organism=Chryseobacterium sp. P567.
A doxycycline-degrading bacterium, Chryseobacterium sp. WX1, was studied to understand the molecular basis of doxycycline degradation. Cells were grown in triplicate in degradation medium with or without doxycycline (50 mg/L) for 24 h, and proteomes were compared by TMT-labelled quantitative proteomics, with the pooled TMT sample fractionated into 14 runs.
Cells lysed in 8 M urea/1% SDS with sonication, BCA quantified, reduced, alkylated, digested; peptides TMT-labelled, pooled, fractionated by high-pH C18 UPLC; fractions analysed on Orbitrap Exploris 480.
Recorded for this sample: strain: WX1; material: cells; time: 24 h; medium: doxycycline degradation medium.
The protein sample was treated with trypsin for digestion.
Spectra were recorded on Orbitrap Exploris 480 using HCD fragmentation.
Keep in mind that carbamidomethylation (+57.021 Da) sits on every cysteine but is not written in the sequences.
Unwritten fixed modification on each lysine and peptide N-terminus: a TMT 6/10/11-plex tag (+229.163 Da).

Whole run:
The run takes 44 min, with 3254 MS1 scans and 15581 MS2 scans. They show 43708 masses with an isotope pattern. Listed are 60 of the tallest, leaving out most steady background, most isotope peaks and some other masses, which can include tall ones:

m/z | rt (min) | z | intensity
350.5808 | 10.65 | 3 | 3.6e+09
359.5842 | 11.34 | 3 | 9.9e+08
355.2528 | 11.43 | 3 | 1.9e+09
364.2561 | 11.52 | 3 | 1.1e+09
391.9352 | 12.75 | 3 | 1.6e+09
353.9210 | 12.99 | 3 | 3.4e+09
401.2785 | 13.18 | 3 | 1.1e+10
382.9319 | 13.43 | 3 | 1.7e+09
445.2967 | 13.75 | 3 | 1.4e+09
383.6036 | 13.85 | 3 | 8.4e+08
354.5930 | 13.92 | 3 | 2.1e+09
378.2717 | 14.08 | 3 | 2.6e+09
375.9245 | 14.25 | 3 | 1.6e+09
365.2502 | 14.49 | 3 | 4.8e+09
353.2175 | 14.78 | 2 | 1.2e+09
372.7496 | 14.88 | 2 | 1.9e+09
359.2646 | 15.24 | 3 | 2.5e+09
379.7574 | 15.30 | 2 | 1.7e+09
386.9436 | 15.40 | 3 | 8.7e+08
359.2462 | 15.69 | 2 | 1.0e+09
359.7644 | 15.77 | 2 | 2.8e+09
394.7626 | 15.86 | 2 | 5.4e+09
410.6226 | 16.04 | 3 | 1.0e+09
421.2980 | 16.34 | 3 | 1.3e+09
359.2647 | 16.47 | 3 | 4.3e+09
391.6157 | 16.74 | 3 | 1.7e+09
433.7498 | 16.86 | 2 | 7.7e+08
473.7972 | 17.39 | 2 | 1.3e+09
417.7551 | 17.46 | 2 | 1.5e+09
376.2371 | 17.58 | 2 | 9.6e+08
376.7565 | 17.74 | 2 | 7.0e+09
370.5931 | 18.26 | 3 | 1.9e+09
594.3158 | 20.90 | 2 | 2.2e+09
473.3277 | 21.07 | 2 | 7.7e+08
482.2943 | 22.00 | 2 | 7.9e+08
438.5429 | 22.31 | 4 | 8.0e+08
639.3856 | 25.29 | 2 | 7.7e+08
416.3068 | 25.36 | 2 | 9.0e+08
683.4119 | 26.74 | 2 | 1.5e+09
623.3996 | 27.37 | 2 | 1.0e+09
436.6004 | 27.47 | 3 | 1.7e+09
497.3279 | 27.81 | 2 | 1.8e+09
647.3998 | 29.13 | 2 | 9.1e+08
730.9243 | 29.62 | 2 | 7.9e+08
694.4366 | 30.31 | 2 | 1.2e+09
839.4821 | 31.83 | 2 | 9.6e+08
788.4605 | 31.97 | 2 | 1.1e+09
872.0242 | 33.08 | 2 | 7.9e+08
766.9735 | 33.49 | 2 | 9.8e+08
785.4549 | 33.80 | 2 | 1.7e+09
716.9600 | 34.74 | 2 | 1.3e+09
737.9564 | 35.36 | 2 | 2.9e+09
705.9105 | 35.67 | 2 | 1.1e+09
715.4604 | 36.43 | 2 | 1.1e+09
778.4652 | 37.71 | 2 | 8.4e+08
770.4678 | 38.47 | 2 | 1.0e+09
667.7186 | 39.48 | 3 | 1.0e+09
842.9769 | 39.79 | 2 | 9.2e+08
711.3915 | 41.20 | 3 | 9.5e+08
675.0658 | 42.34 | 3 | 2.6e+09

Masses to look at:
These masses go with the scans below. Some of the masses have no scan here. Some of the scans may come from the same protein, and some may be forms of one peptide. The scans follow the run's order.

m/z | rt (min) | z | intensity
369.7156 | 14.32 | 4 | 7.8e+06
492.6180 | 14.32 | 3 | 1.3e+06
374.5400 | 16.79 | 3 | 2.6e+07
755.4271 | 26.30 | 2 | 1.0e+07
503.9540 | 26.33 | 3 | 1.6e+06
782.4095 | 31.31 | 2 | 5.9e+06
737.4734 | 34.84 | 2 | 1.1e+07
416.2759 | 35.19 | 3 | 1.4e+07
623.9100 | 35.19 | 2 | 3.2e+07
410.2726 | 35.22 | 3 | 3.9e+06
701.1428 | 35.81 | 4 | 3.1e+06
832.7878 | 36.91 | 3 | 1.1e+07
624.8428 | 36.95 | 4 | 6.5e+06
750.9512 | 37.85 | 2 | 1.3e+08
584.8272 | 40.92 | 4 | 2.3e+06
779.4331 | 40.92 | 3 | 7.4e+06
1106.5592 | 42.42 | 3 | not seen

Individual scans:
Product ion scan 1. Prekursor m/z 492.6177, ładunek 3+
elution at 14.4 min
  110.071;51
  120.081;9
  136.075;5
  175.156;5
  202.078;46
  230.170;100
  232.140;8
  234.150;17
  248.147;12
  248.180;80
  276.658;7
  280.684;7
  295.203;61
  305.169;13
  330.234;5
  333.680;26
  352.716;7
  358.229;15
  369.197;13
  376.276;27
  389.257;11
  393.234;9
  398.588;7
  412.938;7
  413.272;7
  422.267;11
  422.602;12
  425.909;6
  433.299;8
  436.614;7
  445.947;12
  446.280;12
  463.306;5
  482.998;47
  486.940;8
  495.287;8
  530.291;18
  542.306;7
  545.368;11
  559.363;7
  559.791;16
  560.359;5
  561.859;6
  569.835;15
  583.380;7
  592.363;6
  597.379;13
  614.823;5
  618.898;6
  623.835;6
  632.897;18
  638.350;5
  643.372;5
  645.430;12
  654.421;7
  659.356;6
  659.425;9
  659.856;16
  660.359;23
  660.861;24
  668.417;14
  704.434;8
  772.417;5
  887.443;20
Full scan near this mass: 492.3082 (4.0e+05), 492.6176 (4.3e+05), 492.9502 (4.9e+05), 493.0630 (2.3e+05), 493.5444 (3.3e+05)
Shortlist:
1) YHLEDGRK, probability 98%
Peak labels:
  110.071;51 Imm-H
  120.081;9 ?
  136.075;5 Imm-Y
  175.156;5 ?
  202.078;46 ?
  230.170;100 intact tag
  232.140;8 ?
  234.150;17 ?
  248.147;12 ?
  248.180;80 ?
  276.658;7 ?
  280.684;7 ?
  295.203;61 y3^2+
  305.169;13 ?
  330.234;5 ?
  333.680;26 ?
  352.716;7 y4^2+
  358.229;15 ?
  369.197;13 ?
  376.276;27 y1
  389.257;11 ?
  393.234;9 b1
  398.588;7 ?
  412.938;7 ?
  413.272;7 ?
  422.267;11 ?
  422.602;12 ?
  425.909;6 ?
  433.299;8 ?
  436.614;7 ?
  445.947;12 ?
  446.280;12 ?
  463.306;5 ?
  482.998;47 ?
  486.940;8 prec-NH3^3+
  495.287;8 ?
  530.291;18 b2
  542.306;7 y7^2+
  545.368;11 ?
  559.363;7 ?
  559.791;16 ?
  560.359;5 ?
  561.859;6 ?
  569.835;15 ?
  583.380;7 ?
  592.363;6 ?
  597.379;13 ?
  614.823;5 ?
  618.898;6 ?
  623.835;6 ?
  632.897;18 ?
  638.350;5 ?
  643.372;5 b3
  645.430;12 ?
  654.421;7 ?
  659.356;6 ?
  659.425;9 ?
  659.856;16 ?
  660.359;23 ?
  660.861;24 ?
  668.417;14 ?
  704.434;8 ?
  772.417;5 b4
  887.443;20 b5

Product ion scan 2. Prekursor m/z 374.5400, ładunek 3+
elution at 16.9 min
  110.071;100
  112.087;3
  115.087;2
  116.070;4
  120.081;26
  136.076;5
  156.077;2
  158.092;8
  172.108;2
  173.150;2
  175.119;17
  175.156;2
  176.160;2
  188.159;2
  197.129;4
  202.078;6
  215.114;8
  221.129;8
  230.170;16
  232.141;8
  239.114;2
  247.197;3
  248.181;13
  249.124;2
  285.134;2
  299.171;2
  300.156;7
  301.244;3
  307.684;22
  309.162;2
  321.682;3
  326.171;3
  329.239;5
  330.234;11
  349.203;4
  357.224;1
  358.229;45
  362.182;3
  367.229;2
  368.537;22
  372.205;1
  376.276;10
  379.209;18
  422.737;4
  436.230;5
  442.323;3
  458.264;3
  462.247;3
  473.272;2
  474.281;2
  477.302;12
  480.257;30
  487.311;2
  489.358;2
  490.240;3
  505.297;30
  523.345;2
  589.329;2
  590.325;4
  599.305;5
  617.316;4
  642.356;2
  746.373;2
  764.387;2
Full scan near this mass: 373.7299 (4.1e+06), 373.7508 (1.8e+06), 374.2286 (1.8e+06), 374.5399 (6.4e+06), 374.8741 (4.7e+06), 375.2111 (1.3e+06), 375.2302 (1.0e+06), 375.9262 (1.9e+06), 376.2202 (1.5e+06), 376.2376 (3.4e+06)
Shortlist:
1) QFHTFGR, probability 99%
Peak labels:
  110.071;100 Imm-H
  112.087;3 Imm-R-NH3
  115.087;2 ?
  116.070;4 ?
  120.081;26 Imm-F
  136.076;5 ?
  156.077;2 ?
  158.092;8 y1-NH3
  172.108;2 ?
  173.150;2 ?
  175.119;17 y1
  175.156;2 ?
  176.160;2 ?
  188.159;2 ?
  197.129;4 ?
  202.078;6 ?
  215.114;8 y2-NH3
  221.129;8 int TF-CO
  230.170;16 intact tag
  232.141;8 y2
  239.114;2 int HT
  247.197;3 ?
  248.181;13 ?
  249.124;2 int TF
  285.134;2 int FH
  299.171;2 ?
  300.156;7 y5-H2O^2+
  301.244;3 ?
  307.684;22 ?
  309.162;2 y5^2+
  321.682;3 b3^2+
  326.171;3 ?
  329.239;5 ?
  330.234;11 a1
  349.203;4 ?
  357.224;1 ?
  358.229;45 b1
  362.182;3 y3-NH3
  367.229;2 ?
  368.537;22 prec-H2O^3+
  372.205;1 b4^2+
  376.276;10 ?
  379.209;18 y3
  422.737;4 ?
  436.230;5 ?
  442.323;3 ?
  458.264;3 ?
  462.247;3 y4-H2O
  473.272;2 ?
  474.281;2 ?
  477.302;12 a2
  480.257;30 y4
  487.311;2 ?
  489.358;2 ?
  490.240;3 ?
  505.297;30 b2
  523.345;2 ?
  589.329;2 ?
  590.325;4 ?
  599.305;5 y5-H2O
  617.316;4 y5
  642.356;2 b3
  746.373;2 y6-H2O
  764.387;2 y6

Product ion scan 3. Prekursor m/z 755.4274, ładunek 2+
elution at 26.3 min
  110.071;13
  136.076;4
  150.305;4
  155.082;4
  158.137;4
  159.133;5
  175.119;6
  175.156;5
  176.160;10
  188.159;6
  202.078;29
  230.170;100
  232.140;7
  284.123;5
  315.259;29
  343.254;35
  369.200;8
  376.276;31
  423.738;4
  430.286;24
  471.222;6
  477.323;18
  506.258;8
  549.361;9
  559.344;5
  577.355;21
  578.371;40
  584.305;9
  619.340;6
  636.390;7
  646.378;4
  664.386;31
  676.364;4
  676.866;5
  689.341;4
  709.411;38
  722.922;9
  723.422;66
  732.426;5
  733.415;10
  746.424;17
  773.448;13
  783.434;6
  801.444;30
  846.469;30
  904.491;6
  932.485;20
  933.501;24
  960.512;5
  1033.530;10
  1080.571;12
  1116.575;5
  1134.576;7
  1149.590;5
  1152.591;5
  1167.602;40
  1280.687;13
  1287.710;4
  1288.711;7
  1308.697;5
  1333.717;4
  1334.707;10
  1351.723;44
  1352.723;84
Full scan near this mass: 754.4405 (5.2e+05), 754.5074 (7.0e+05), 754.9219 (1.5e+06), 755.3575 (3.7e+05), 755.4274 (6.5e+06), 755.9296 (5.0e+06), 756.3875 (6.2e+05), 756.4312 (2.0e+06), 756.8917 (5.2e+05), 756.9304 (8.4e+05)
Shortlist:
1) ISFSHMTTK, probability 99%
Peak labels:
  110.071;13 Imm-H
  136.076;4 ?
  150.305;4 ?
  155.082;4 ?
  158.137;4 ?
  159.133;5 ?
  175.119;6 ?
  175.156;5 ?
  176.160;10 ?
  188.159;6 ?
  202.078;29 ?
  230.170;100 intact tag
  232.140;7 ?
  284.123;5 ?
  315.259;29 a1
  343.254;35 b1
  369.200;8 ?
  376.276;31 y1
  423.738;4 y5^2+
  430.286;24 b2
  471.222;6 ?
  477.323;18 y2
  506.258;8 ?
  549.361;9 a3
  559.344;5 b3-H2O
  577.355;21 b3
  578.371;40 y3
  584.305;9 y8^2+
  619.340;6 ?
  636.390;7 a4
  646.378;4 b4-H2O
  664.386;31 b4
  676.364;4 ?
  676.866;5 ?
  689.341;4 ?
  709.411;38 y4
  722.922;9 ?
  723.422;66 ?
  732.426;5 ?
  733.415;10 ?
  746.424;17 prec-H2O^2+
  773.448;13 a5
  783.434;6 b5-H2O
  801.444;30 b5
  846.469;30 y5
  904.491;6 a6
  932.485;20 b6
  933.501;24 y6
  960.512;5 ?
  1033.530;10 b7
  1080.571;12 y7
  1116.575;5 b8-H2O
  1134.576;7 b8
  1149.590;5 y8-H2O
  1152.591;5 ?
  1167.602;40 y8
  1280.687;13 ?
  1287.710;4 ?
  1288.711;7 ?
  1308.697;5 ?
  1333.717;4 ?
  1334.707;10 ?
  1351.723;44 ?
  1352.723;84 ?

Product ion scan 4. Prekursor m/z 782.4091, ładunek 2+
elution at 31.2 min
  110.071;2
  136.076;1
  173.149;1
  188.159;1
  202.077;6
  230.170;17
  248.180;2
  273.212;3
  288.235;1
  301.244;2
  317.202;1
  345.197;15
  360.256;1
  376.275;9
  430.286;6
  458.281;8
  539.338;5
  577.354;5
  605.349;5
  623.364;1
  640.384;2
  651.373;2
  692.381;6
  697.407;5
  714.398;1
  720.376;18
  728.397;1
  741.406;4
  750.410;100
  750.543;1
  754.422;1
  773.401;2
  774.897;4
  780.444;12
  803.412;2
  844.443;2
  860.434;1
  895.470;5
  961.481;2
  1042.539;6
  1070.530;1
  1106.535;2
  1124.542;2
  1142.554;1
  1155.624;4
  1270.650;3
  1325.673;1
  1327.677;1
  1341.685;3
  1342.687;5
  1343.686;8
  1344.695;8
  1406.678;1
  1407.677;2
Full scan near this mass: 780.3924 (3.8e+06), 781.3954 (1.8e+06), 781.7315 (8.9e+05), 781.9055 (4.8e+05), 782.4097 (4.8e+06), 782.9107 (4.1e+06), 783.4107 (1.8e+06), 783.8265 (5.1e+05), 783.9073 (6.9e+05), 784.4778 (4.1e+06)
Shortlist:
1) DIFDM(+15.99)GTYK, probability 99%
Peak labels:
  110.071;2 ?
  136.076;1 Imm-Y
  173.149;1 ?
  188.159;1 ?
  202.077;6 ?
  230.170;17 intact tag
  248.180;2 ?
  273.212;3 ?
  288.235;1 ?
  301.244;2 ?
  317.202;1 a1
  345.197;15 b1
  360.256;1 ?
  376.275;9 y1
  430.286;6 a2
  458.281;8 b2
  539.338;5 y2
  577.354;5 a3
  605.349;5 b3
  623.364;1 y3-NH3
  640.384;2 y3
  651.373;2 ?
  692.381;6 a4
  697.407;5 y4
  714.398;1 ?
  720.376;18 b4
  728.397;1 ?
  741.406;4 ?
  750.410;100 prec-CH4SO^2+
  750.543;1 ?
  754.422;1 ?
  773.401;2 prec-H2O^2+
  774.897;4 ?
  780.444;12 y5-CH4SO
  803.412;2 b5-CH4SO
  844.443;2 y5
  860.434;1 b6-CH4SO
  895.470;5 y6-CH4SO
  961.481;2 b7-CH4SO
  1042.539;6 y7-CH4SO
  1070.530;1 ?
  1106.535;2 y7
  1124.542;2 b8-CH4SO
  1142.554;1 ?
  1155.624;4 y8-CH4SO
  1270.650;3 ?
  1325.673;1 ?
  1327.677;1 ?
  1341.685;3 ?
  1342.687;5 ?
  1343.686;8 ?
  1344.695;8 ?
  1406.678;1 ?
  1407.677;2 ?

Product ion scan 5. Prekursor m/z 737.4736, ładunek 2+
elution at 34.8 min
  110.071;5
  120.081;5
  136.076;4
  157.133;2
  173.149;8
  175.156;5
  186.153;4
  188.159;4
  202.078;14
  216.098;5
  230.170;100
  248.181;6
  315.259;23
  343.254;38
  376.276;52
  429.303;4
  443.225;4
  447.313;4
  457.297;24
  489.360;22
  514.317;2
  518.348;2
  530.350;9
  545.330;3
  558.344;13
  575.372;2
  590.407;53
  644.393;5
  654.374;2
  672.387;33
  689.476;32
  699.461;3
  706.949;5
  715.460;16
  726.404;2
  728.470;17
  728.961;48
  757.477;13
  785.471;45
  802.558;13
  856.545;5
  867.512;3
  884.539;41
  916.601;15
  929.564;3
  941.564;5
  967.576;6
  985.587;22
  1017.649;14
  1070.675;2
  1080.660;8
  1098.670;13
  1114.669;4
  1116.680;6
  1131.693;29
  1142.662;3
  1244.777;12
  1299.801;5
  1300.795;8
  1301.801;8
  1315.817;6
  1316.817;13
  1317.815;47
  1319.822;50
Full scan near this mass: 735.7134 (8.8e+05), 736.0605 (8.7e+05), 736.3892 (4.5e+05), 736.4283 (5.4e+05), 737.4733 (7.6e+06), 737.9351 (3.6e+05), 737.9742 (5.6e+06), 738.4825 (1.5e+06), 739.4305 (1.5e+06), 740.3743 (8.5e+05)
Shortlist:
1) LNTNLVTLK, probability 99%
Peak labels:
  110.071;5 ?
  120.081;5 ?
  136.076;4 ?
  157.133;2 ?
  173.149;8 ?
  175.156;5 ?
  186.153;4 ?
  188.159;4 ?
  202.078;14 ?
  216.098;5 int NT
  230.170;100 intact tag
  248.181;6 ?
  315.259;23 a1
  343.254;38 b1
  376.276;52 y1
  429.303;4 a2
  443.225;4 int NTNL
  447.313;4 ?
  457.297;24 b2
  489.360;22 y2
  514.317;2 ?
  518.348;2 ?
  530.350;9 a3
  545.330;3 ?
  558.344;13 b3
  575.372;2 ?
  590.407;53 y3
  644.393;5 a4
  654.374;2 b4-H2O
  672.387;33 b4
  689.476;32 y4
  699.461;3 ?
  706.949;5 ?
  715.460;16 ?
  726.404;2 ?
  728.470;17 prec-H2O^2+
  728.961;48 prec-NH3^2+
  757.477;13 a5
  785.471;45 b5
  802.558;13 y5
  856.545;5 a6
  867.512;3 b6-NH3
  884.539;41 b6
  916.601;15 y6
  929.564;3 ?
  941.564;5 ?
  967.576;6 b7-H2O
  985.587;22 b7
  1017.649;14 y7
  1070.675;2 a8
  1080.660;8 b8-H2O
  1098.670;13 b8
  1114.669;4 y8-NH3
  1116.680;6 ?
  1131.693;29 y8
  1142.662;3 ?
  1244.777;12 ?
  1299.801;5 ?
  1300.795;8 ?
  1301.801;8 ?
  1315.817;6 ?
  1316.817;13 ?
  1317.815;47 ?
  1319.822;50 ?

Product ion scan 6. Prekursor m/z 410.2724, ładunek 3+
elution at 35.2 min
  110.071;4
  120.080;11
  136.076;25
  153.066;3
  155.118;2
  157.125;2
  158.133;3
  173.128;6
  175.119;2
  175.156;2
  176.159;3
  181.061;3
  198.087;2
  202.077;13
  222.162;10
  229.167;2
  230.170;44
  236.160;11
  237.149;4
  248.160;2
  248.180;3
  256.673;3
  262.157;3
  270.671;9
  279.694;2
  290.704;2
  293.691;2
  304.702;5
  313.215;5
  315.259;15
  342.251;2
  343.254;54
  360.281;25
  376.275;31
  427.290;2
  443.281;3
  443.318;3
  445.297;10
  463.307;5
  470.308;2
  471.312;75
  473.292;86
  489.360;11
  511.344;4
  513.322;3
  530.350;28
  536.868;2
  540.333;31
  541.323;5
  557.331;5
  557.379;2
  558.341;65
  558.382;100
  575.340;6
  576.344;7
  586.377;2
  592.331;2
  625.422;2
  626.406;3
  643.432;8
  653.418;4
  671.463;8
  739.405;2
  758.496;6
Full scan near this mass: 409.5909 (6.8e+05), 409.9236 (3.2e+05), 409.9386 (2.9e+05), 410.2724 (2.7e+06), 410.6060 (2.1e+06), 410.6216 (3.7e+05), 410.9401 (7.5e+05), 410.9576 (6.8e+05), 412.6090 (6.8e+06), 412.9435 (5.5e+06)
Shortlist:
1) IQSLLS(-18.01)K, probability 85%
Peak labels:
  110.071;4 ?
  120.080;11 ?
  136.076;25 ?
  153.066;3 ?
  155.118;2 ?
  157.125;2 ?
  158.133;3 ?
  173.128;6 ?
  175.119;2 ?
  175.156;2 ?
  176.159;3 ?
  181.061;3 ?
  198.087;2 ?
  202.077;13 ?
  222.162;10 ?
  229.167;2 ?
  230.170;44 intact tag
  236.160;11 ?
  237.149;4 ?
  248.160;2 ?
  248.180;3 ?
  256.673;3 ?
  262.157;3 ?
  270.671;9 ?
  279.694;2 y3^2+
  290.704;2 ?
  293.691;2 ?
  304.702;5 ?
  313.215;5 ?
  315.259;15 a1
  342.251;2 ?
  343.254;54 b1
  360.281;25 ?
  376.275;31 y1
  427.290;2 y2-H2O
  443.281;3 ?
  443.318;3 a2
  445.297;10 y2
  463.307;5 ?
  470.308;2 ?
  471.312;75 b2
  473.292;86 ?
  489.360;11 ?
  511.344;4 ?
  513.322;3 ?
  530.350;28 a3
  536.868;2 ?
  540.333;31 b3-H2O
  541.323;5 b3-NH3
  557.331;5 ?
  557.379;2 ?
  558.341;65 b3
  558.382;100 y3
  575.340;6 ?
  576.344;7 ?
  586.377;2 ?
  592.331;2 ?
  625.422;2 ?
  626.406;3 ?
  643.432;8 ?
  653.418;4 b4-H2O
  671.463;8 y4
  739.405;2 ?
  758.496;6 y5

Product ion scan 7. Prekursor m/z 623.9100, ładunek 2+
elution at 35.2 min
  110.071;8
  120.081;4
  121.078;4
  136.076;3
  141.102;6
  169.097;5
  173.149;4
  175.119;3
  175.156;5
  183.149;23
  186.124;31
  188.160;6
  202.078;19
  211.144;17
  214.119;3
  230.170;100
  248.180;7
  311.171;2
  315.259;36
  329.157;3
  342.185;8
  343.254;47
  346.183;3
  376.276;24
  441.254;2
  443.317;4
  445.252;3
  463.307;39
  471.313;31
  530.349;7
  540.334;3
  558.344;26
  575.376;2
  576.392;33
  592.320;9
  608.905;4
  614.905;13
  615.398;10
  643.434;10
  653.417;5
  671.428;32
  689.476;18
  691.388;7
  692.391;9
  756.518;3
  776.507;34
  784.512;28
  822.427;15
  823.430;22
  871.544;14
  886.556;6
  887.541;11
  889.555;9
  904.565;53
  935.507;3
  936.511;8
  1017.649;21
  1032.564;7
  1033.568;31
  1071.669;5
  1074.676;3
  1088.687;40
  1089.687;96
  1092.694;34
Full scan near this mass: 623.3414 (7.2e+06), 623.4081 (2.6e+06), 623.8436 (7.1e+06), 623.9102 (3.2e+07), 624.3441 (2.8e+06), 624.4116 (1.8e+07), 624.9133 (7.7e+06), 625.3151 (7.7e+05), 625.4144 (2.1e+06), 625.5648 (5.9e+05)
Relative to scan 6, the neutral mass is about 18.01 Da heavier. Recurring here: that scan's b1, b2, b3 and y1. Moved by the same mass: scan 6's y2 to 463.307, y3 to 576.392, y4 to 689.476, y5 to 776.507.
Shortlist:
1) IQSLLSK, probability 95%
Peak labels:
  110.071;8 ?
  120.081;4 ?
  121.078;4 ?
  136.076;3 ?
  141.102;6 ?
  169.097;5 ?
  173.149;4 ?
  175.119;3 ?
  175.156;5 ?
  183.149;23 ?
  186.124;31 ?
  188.160;6 ?
  202.078;19 ?
  211.144;17 ?
  214.119;3 ?
  230.170;100 intact tag
  248.180;7 ?
  311.171;2 ?
  315.259;36 a1
  329.157;3 ?
  342.185;8 ?
  343.254;47 b1
  346.183;3 ?
  376.276;24 y1
  441.254;2 ?
  443.317;4 a2
  445.252;3 ?
  463.307;39 y2
  471.313;31 b2
  530.349;7 a3
  540.334;3 b3-H2O
  558.344;26 b3
  575.376;2 ?
  576.392;33 y3
  592.320;9 ?
  608.905;4 ?
  614.905;13 prec-H2O^2+
  615.398;10 prec-NH3^2+
  643.434;10 a4
  653.417;5 b4-H2O
  671.428;32 b4
  689.476;18 y4
  691.388;7 ?
  692.391;9 ?
  756.518;3 a5
  776.507;34 y5
  784.512;28 b5
  822.427;15 ?
  823.430;22 ?
  871.544;14 b6
  886.556;6 y6-H2O
  887.541;11 y6-NH3
  889.555;9 ?
  904.565;53 y6
  935.507;3 ?
  936.511;8 ?
  1017.649;21 ?
  1032.564;7 ?
  1033.568;31 ?
  1071.669;5 ?
  1074.676;3 ?
  1088.687;40 ?
  1089.687;96 ?
  1092.694;34 ?

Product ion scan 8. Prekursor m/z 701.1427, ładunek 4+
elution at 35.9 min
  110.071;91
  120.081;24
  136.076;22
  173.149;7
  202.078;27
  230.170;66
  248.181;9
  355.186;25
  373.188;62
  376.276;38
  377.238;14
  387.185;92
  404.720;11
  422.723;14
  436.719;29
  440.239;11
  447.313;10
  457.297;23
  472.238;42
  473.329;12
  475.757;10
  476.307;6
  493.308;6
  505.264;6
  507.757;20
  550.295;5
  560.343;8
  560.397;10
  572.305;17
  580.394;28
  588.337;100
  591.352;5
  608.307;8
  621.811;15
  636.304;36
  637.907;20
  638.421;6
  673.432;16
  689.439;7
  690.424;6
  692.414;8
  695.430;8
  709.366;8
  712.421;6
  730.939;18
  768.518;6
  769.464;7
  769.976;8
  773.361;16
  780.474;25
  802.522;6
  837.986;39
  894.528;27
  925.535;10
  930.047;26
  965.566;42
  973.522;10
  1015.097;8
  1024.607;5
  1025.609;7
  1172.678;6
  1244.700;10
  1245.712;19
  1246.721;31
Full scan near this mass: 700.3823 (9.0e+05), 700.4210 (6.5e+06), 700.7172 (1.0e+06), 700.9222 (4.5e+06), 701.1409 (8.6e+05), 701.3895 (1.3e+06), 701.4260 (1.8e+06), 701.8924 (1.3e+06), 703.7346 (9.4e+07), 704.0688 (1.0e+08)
Shortlist:
1) AM(+15.99)GMHVAAIDVADDKLELAK, probability 95%
Peak labels:
  110.071;91 Imm-H
  120.081;24 ?
  136.076;22 ?
  173.149;7 ?
  202.078;27 ?
  230.170;66 intact tag
  248.181;9 ?
  355.186;25 ?
  373.188;62 ?
  376.276;38 y1
  377.238;14 ?
  387.185;92 b5^2+
  404.720;11 ?
  422.723;14 ?
  436.719;29 b6^2+
  440.239;11 ?
  447.313;10 y2
  457.297;23 ?
  472.238;42 b7^2+
  473.329;12 ?
  475.757;10 ?
  476.307;6 ?
  493.308;6 ?
  505.264;6 b3
  507.757;20 b8^2+
  550.295;5 ?
  560.343;8 ?
  560.397;10 y3
  572.305;17 b4-CH4SO
  580.394;28 y6^2+
  588.337;100 ?
  591.352;5 ?
  608.307;8 a4
  621.811;15 b10^2+
  636.304;36 b4
  637.907;20 y7^2+
  638.421;6 ?
  673.432;16 ?
  689.439;7 y4
  690.424;6 ?
  692.414;8 ?
  695.430;8 ?
  709.366;8 b5-CH4SO
  712.421;6 ?
  730.939;18 y9^2+
  768.518;6 ?
  769.464;7 ?
  769.976;8 ?
  773.361;16 b5
  780.474;25 y10^2+
  802.522;6 y5
  837.986;39 y11^2+
  894.528;27 y12^2+
  925.535;10 ?
  930.047;26 y13^2+
  965.566;42 y14^2+
  973.522;10 ?
  1015.097;8 y15^2+
  1024.607;5 ?
  1025.609;7 ?
  1172.678;6 ?
  1244.700;10 ?
  1245.712;19 ?
  1246.721;31 ?

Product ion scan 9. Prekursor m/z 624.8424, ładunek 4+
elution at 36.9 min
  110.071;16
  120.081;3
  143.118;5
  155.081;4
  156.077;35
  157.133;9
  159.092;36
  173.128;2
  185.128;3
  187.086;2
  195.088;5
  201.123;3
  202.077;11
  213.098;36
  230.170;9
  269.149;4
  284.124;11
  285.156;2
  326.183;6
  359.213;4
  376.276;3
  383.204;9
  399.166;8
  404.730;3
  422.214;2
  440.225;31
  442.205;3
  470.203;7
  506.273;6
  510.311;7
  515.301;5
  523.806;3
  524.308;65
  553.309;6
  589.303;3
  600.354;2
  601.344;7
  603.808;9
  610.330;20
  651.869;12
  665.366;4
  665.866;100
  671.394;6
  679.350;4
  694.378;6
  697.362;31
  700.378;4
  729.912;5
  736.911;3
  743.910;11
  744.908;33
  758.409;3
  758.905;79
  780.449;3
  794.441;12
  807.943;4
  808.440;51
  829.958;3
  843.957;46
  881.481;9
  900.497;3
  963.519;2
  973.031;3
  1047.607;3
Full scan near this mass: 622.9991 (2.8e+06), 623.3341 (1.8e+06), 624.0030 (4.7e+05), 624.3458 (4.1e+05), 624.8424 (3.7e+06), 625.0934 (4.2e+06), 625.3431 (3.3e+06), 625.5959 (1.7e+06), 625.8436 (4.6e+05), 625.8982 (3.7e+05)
Shortlist:
1) ETETKPGEWVAISGIGGLGH, probability 99%
Peak labels:
  110.071;16 Imm-H
  120.081;3 ?
  143.118;5 ?
  155.081;4 int PG
  156.077;35 y1
  157.133;9 int AI-CO
  159.092;36 Imm-W
  173.128;2 int IS-CO
  185.128;3 int AI
  187.086;2 ?
  195.088;5 y2-H2O
  201.123;3 int IS
  202.077;11 ?
  213.098;36 y2
  230.170;9 intact tag
  269.149;4 ?
  284.124;11 int PGE
  285.156;2 int GIGG
  326.183;6 y3
  359.213;4 b1
  376.276;3 ?
  383.204;9 y4
  399.166;8 ?
  404.730;3 ?
  422.214;2 ?
  440.225;31 y5
  442.205;3 ?
  470.203;7 int PGEW
  506.273;6 ?
  510.311;7 ?
  515.301;5 b5-H2O^2+
  523.806;3 ?
  524.308;65 b5^2+
  553.309;6 y6
  589.303;3 b3
  600.354;2 ?
  601.344;7 b7^2+
  603.808;9 ?
  610.330;20 y7
  651.869;12 ?
  665.366;4 ?
  665.866;100 b8^2+
  671.394;6 ?
  679.350;4 y8-H2O
  694.378;6 ?
  697.362;31 y8
  700.378;4 ?
  729.912;5 ?
  736.911;3 ?
  743.910;11 ?
  744.908;33 ?
  758.409;3 ?
  758.905;79 b9^2+
  780.449;3 ?
  794.441;12 ?
  807.943;4 ?
  808.440;51 b10^2+
  829.958;3 ?
  843.957;46 b11^2+
  881.481;9 y10
  900.497;3 b12^2+
  963.519;2 b14-H2O^2+
  973.031;3 ?
  1047.607;3 b5

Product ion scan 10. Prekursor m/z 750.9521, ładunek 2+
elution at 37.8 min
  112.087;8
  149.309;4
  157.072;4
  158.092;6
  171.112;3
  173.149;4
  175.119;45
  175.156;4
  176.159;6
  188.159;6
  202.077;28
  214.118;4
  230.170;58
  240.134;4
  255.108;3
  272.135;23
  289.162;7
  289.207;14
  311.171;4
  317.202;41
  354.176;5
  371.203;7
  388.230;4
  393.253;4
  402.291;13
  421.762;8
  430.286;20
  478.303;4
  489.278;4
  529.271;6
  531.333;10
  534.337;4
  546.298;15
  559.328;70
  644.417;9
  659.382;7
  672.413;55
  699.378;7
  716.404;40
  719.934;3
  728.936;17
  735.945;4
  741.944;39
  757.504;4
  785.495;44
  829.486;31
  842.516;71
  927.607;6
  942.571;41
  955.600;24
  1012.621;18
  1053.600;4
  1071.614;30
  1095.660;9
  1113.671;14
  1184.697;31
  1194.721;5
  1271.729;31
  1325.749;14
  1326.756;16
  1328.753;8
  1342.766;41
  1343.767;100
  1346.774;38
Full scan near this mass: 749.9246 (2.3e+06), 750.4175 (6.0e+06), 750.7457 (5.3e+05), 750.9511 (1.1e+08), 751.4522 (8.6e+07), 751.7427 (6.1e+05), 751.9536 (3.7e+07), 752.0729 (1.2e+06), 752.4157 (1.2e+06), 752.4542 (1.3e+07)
Shortlist:
1) SLELLGIGTVNR, probability 99%
Peak labels:
  112.087;8 Imm-R-NH3
  149.309;4 ?
  157.072;4 ?
  158.092;6 y1-NH3
  171.112;3 int LG
  173.149;4 ?
  175.119;45 y1
  175.156;4 ?
  176.159;6 ?
  188.159;6 ?
  202.077;28 ?
  214.118;4 int VN
  230.170;58 intact tag
  240.134;4 ?
  255.108;3 ?
  272.135;23 y2-NH3
  289.162;7 y2
  289.207;14 a1
  311.171;4 ?
  317.202;41 b1
  354.176;5 ?
  371.203;7 y3-NH3
  388.230;4 y3
  393.253;4 ?
  402.291;13 a2
  421.762;8 ?
  430.286;20 b2
  478.303;4 ?
  489.278;4 y4
  529.271;6 y5-NH3
  531.333;10 a3
  534.337;4 ?
  546.298;15 y5
  559.328;70 b3
  644.417;9 a4
  659.382;7 y6
  672.413;55 b4
  699.378;7 y7-NH3
  716.404;40 y7
  719.934;3 ?
  728.936;17 ?
  735.945;4 ?
  741.944;39 prec-H2O^2+
  757.504;4 a5
  785.495;44 b5
  829.486;31 y8
  842.516;71 b6
  927.607;6 a7
  942.571;41 y9
  955.600;24 b7
  1012.621;18 b8
  1053.600;4 y10-H2O
  1071.614;30 y10
  1095.660;9 b9-H2O
  1113.671;14 b9
  1184.697;31 y11
  1194.721;5 b10-H2O
  1271.729;31 ?
  1325.749;14 ?
  1326.756;16 ?
  1328.753;8 ?
  1342.766;41 ?
  1343.767;100 ?
  1346.774;38 ?

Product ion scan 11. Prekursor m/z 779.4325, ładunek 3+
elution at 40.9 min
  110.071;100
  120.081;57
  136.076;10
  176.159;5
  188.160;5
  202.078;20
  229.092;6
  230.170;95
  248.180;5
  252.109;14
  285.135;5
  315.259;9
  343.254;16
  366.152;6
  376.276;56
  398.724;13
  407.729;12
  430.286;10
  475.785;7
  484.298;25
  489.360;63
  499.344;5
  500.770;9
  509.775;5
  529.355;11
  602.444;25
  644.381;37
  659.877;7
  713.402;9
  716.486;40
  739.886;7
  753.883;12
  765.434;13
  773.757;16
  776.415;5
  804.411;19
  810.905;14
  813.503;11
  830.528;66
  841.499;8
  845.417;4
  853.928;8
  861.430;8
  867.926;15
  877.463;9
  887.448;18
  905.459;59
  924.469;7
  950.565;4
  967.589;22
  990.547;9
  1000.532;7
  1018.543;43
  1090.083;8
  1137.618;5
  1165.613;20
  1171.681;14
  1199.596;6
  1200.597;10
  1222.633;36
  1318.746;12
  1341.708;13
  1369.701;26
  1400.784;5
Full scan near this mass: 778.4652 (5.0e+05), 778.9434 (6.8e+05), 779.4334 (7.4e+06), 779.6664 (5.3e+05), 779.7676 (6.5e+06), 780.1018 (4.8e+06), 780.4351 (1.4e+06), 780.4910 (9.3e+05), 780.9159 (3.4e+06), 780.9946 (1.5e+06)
Shortlist:
1) ISVDCTIFGFHNNILK, probability 99%
Peak labels:
  110.071;100 Imm-H
  120.081;57 Imm-F
  136.076;10 ?
  176.159;5 ?
  188.160;5 ?
  202.078;20 ?
  229.092;6 int NN
  230.170;95 intact tag
  248.180;5 ?
  252.109;14 int HN
  285.135;5 int FH
  315.259;9 a1
  343.254;16 b1
  366.152;6 int HNN
  376.276;56 y1
  398.724;13 ?
  407.729;12 ?
  430.286;10 b2
  475.785;7 y6-NH3^2+
  484.298;25 y6^2+
  489.360;63 y2
  499.344;5 ?
  500.770;9 ?
  509.775;5 ?
  529.355;11 b3
  602.444;25 y3
  644.381;37 b4
  659.877;7 y9^2+
  713.402;9 ?
  716.486;40 y4
  739.886;7 ?
  753.883;12 b11^2+
  765.434;13 ?
  773.757;16 prec-NH3^3+
  776.415;5 a5
  804.411;19 b5
  810.905;14 b12^2+
  813.503;11 y5-NH3
  830.528;66 y5
  841.499;8 ?
  845.417;4 ?
  853.928;8 ?
  861.430;8 ?
  867.926;15 b13^2+
  877.463;9 a6
  887.448;18 b6-H2O
  905.459;59 b6
  924.469;7 b14^2+
  950.565;4 y6-NH3
  967.589;22 y6
  990.547;9 a7
  1000.532;7 b7-H2O
  1018.543;43 b7
  1090.083;8 ?
  1137.618;5 a8
  1165.613;20 b8
  1171.681;14 y8
  1199.596;6 ?
  1200.597;10 ?
  1222.633;36 b9
  1318.746;12 y9
  1341.708;13 a10
  1369.701;26 b10
  1400.784;5 ?

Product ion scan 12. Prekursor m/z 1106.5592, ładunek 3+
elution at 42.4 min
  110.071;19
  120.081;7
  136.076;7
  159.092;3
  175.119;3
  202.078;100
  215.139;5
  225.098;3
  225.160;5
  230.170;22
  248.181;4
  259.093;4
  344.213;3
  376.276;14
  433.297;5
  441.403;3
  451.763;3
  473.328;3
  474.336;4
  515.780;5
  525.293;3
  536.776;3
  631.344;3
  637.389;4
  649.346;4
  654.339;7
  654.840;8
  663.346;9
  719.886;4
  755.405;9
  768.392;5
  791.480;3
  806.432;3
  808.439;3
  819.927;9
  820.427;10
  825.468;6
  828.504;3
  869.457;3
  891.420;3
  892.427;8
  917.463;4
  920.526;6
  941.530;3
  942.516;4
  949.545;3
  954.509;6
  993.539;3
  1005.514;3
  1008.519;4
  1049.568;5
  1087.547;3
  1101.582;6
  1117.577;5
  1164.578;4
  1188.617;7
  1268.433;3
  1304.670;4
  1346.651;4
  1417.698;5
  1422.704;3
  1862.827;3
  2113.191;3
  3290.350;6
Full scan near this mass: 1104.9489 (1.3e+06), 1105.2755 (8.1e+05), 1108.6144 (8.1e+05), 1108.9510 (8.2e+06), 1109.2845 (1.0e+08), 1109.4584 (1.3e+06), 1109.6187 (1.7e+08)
Shortlist:
1) NWTTGQLASHIAEVYNWYESTFNK, probability 99%
Peak labels:
  110.071;19 Imm-H
  120.081;7 Imm-F
  136.076;7 Imm-Y
  159.092;3 Imm-W
  175.119;3 ?
  202.078;100 ?
  215.139;5 ?
  225.098;3 ?
  225.160;5 ?
  230.170;22 intact tag
  248.181;4 ?
  259.093;4 ?
  344.213;3 b1
  376.276;14 y1
  433.297;5 ?
  441.403;3 ?
  451.763;3 ?
  473.328;3 ?
  474.336;4 ?
  515.780;5 ?
  525.293;3 ?
  536.776;3 ?
  631.344;3 b3
  637.389;4 y3
  649.346;4 ?
  654.339;7 b10-H2O^2+
  654.840;8 b10-H2O^2+ 13C
  663.346;9 b10^2+
  719.886;4 b11^2+
  755.405;9 b12^2+
  768.392;5 ?
  791.480;3 ?
  806.432;3 ?
  808.439;3 y5-NH3
  819.927;9 b13^2+
  820.427;10 b13^2+ 13C
  825.468;6 y5
  828.504;3 ?
  869.457;3 b14^2+
  891.420;3 ?
  892.427;8 ?
  917.463;4 b6
  920.526;6 ?
  941.530;3 ?
  942.516;4 ?
  949.545;3 ?
  954.509;6 y6
  993.539;3 ?
  1005.514;3 ?
  1008.519;4 ?
  1049.568;5 ?
  1087.547;3 ?
  1101.582;6 b8
  1117.577;5 y7
  1164.578;4 ?
  1188.617;7 b9
  1268.433;3 ?
  1304.670;4 ?
  1346.651;4 ?
  1417.698;5 y9
  1422.704;3 ?
  1862.827;3 ?
  2113.191;3 ?
  3290.350;6 ?

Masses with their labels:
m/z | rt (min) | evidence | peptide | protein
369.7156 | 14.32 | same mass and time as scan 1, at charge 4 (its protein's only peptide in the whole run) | YHLEDGRK | Activator of HSP90 ATPase (A0A411DM70) (rests on one peptide)
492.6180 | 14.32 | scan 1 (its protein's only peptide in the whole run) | YHLEDGRK | Activator of HSP90 ATPase (A0A411DM70) (rests on one peptide)
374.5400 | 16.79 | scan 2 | QFHTFGR | NUDIX domain-containing protein (A0AAD0YSG6)
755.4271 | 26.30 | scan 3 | ISFSHMTTK | cysteine desulfurase (A0A411DQU7)
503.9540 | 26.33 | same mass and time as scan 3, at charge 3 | ISFSHMTTK | cysteine desulfurase (A0A411DQU7)
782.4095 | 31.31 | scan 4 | DIFDM(+15.99)GTYK | Damage-inducible protein DinB (A0A411DMR8)
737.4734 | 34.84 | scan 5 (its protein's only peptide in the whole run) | LNTNLVTLK | DUF3324 domain-containing protein (A0A411DHN5) (rests on one peptide)
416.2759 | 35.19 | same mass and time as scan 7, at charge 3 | IQSLLSK | a variant or close relative of argS
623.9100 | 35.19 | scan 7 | IQSLLSK | a variant or close relative of argS
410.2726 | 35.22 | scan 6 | IQSLLS(-18.01)K | a variant or close relative of argS
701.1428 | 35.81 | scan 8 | AM(+15.99)GMHVAAIDVADDKLELAK | adhP
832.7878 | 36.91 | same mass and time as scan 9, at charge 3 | ETETKPGEWVAISGIGGLGH | adhP
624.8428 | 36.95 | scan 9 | ETETKPGEWVAISGIGGLGH | adhP
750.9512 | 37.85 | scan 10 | SLELLGIGTVNR | argS
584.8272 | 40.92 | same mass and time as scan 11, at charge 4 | ISVDCTIFGFHNNILK | NUDIX domain-containing protein (A0AAD0YSG6)
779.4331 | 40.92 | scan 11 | ISVDCTIFGFHNNILK | NUDIX domain-containing protein (A0AAD0YSG6)
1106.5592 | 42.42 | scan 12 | NWTTGQLASHIAEVYNWYESTFNK | Damage-inducible protein DinB (A0A411DMR8)

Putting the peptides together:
- Scans 2 and 11: 2 peptides of NUDIX domain-containing protein (EG352_01725, A0AAD0YSG6, Chryseobacterium indologenes). These scans cover residues 25-40 and 86-92 of its 262 residues.
- Scans 4 and 12: 2 peptides of Damage-inducible protein DinB (EU348_10915, A0A411DMR8, Chryseobacterium indologenes). These scans cover residues 37-69 of its 165 residues.
- Scans 6, 7 and 10: 2 peptides of Arginine--tRNA ligase (argS, A0A411DKF6, Chryseobacterium indologenes) or of its close relatives.
- Scans 8 and 9: 2 peptides of alcohol dehydrogenase (adhP, A0A411DJ47, Chryseobacterium indologenes). These scans cover residues 163-182 and 190-209 of its 344 residues.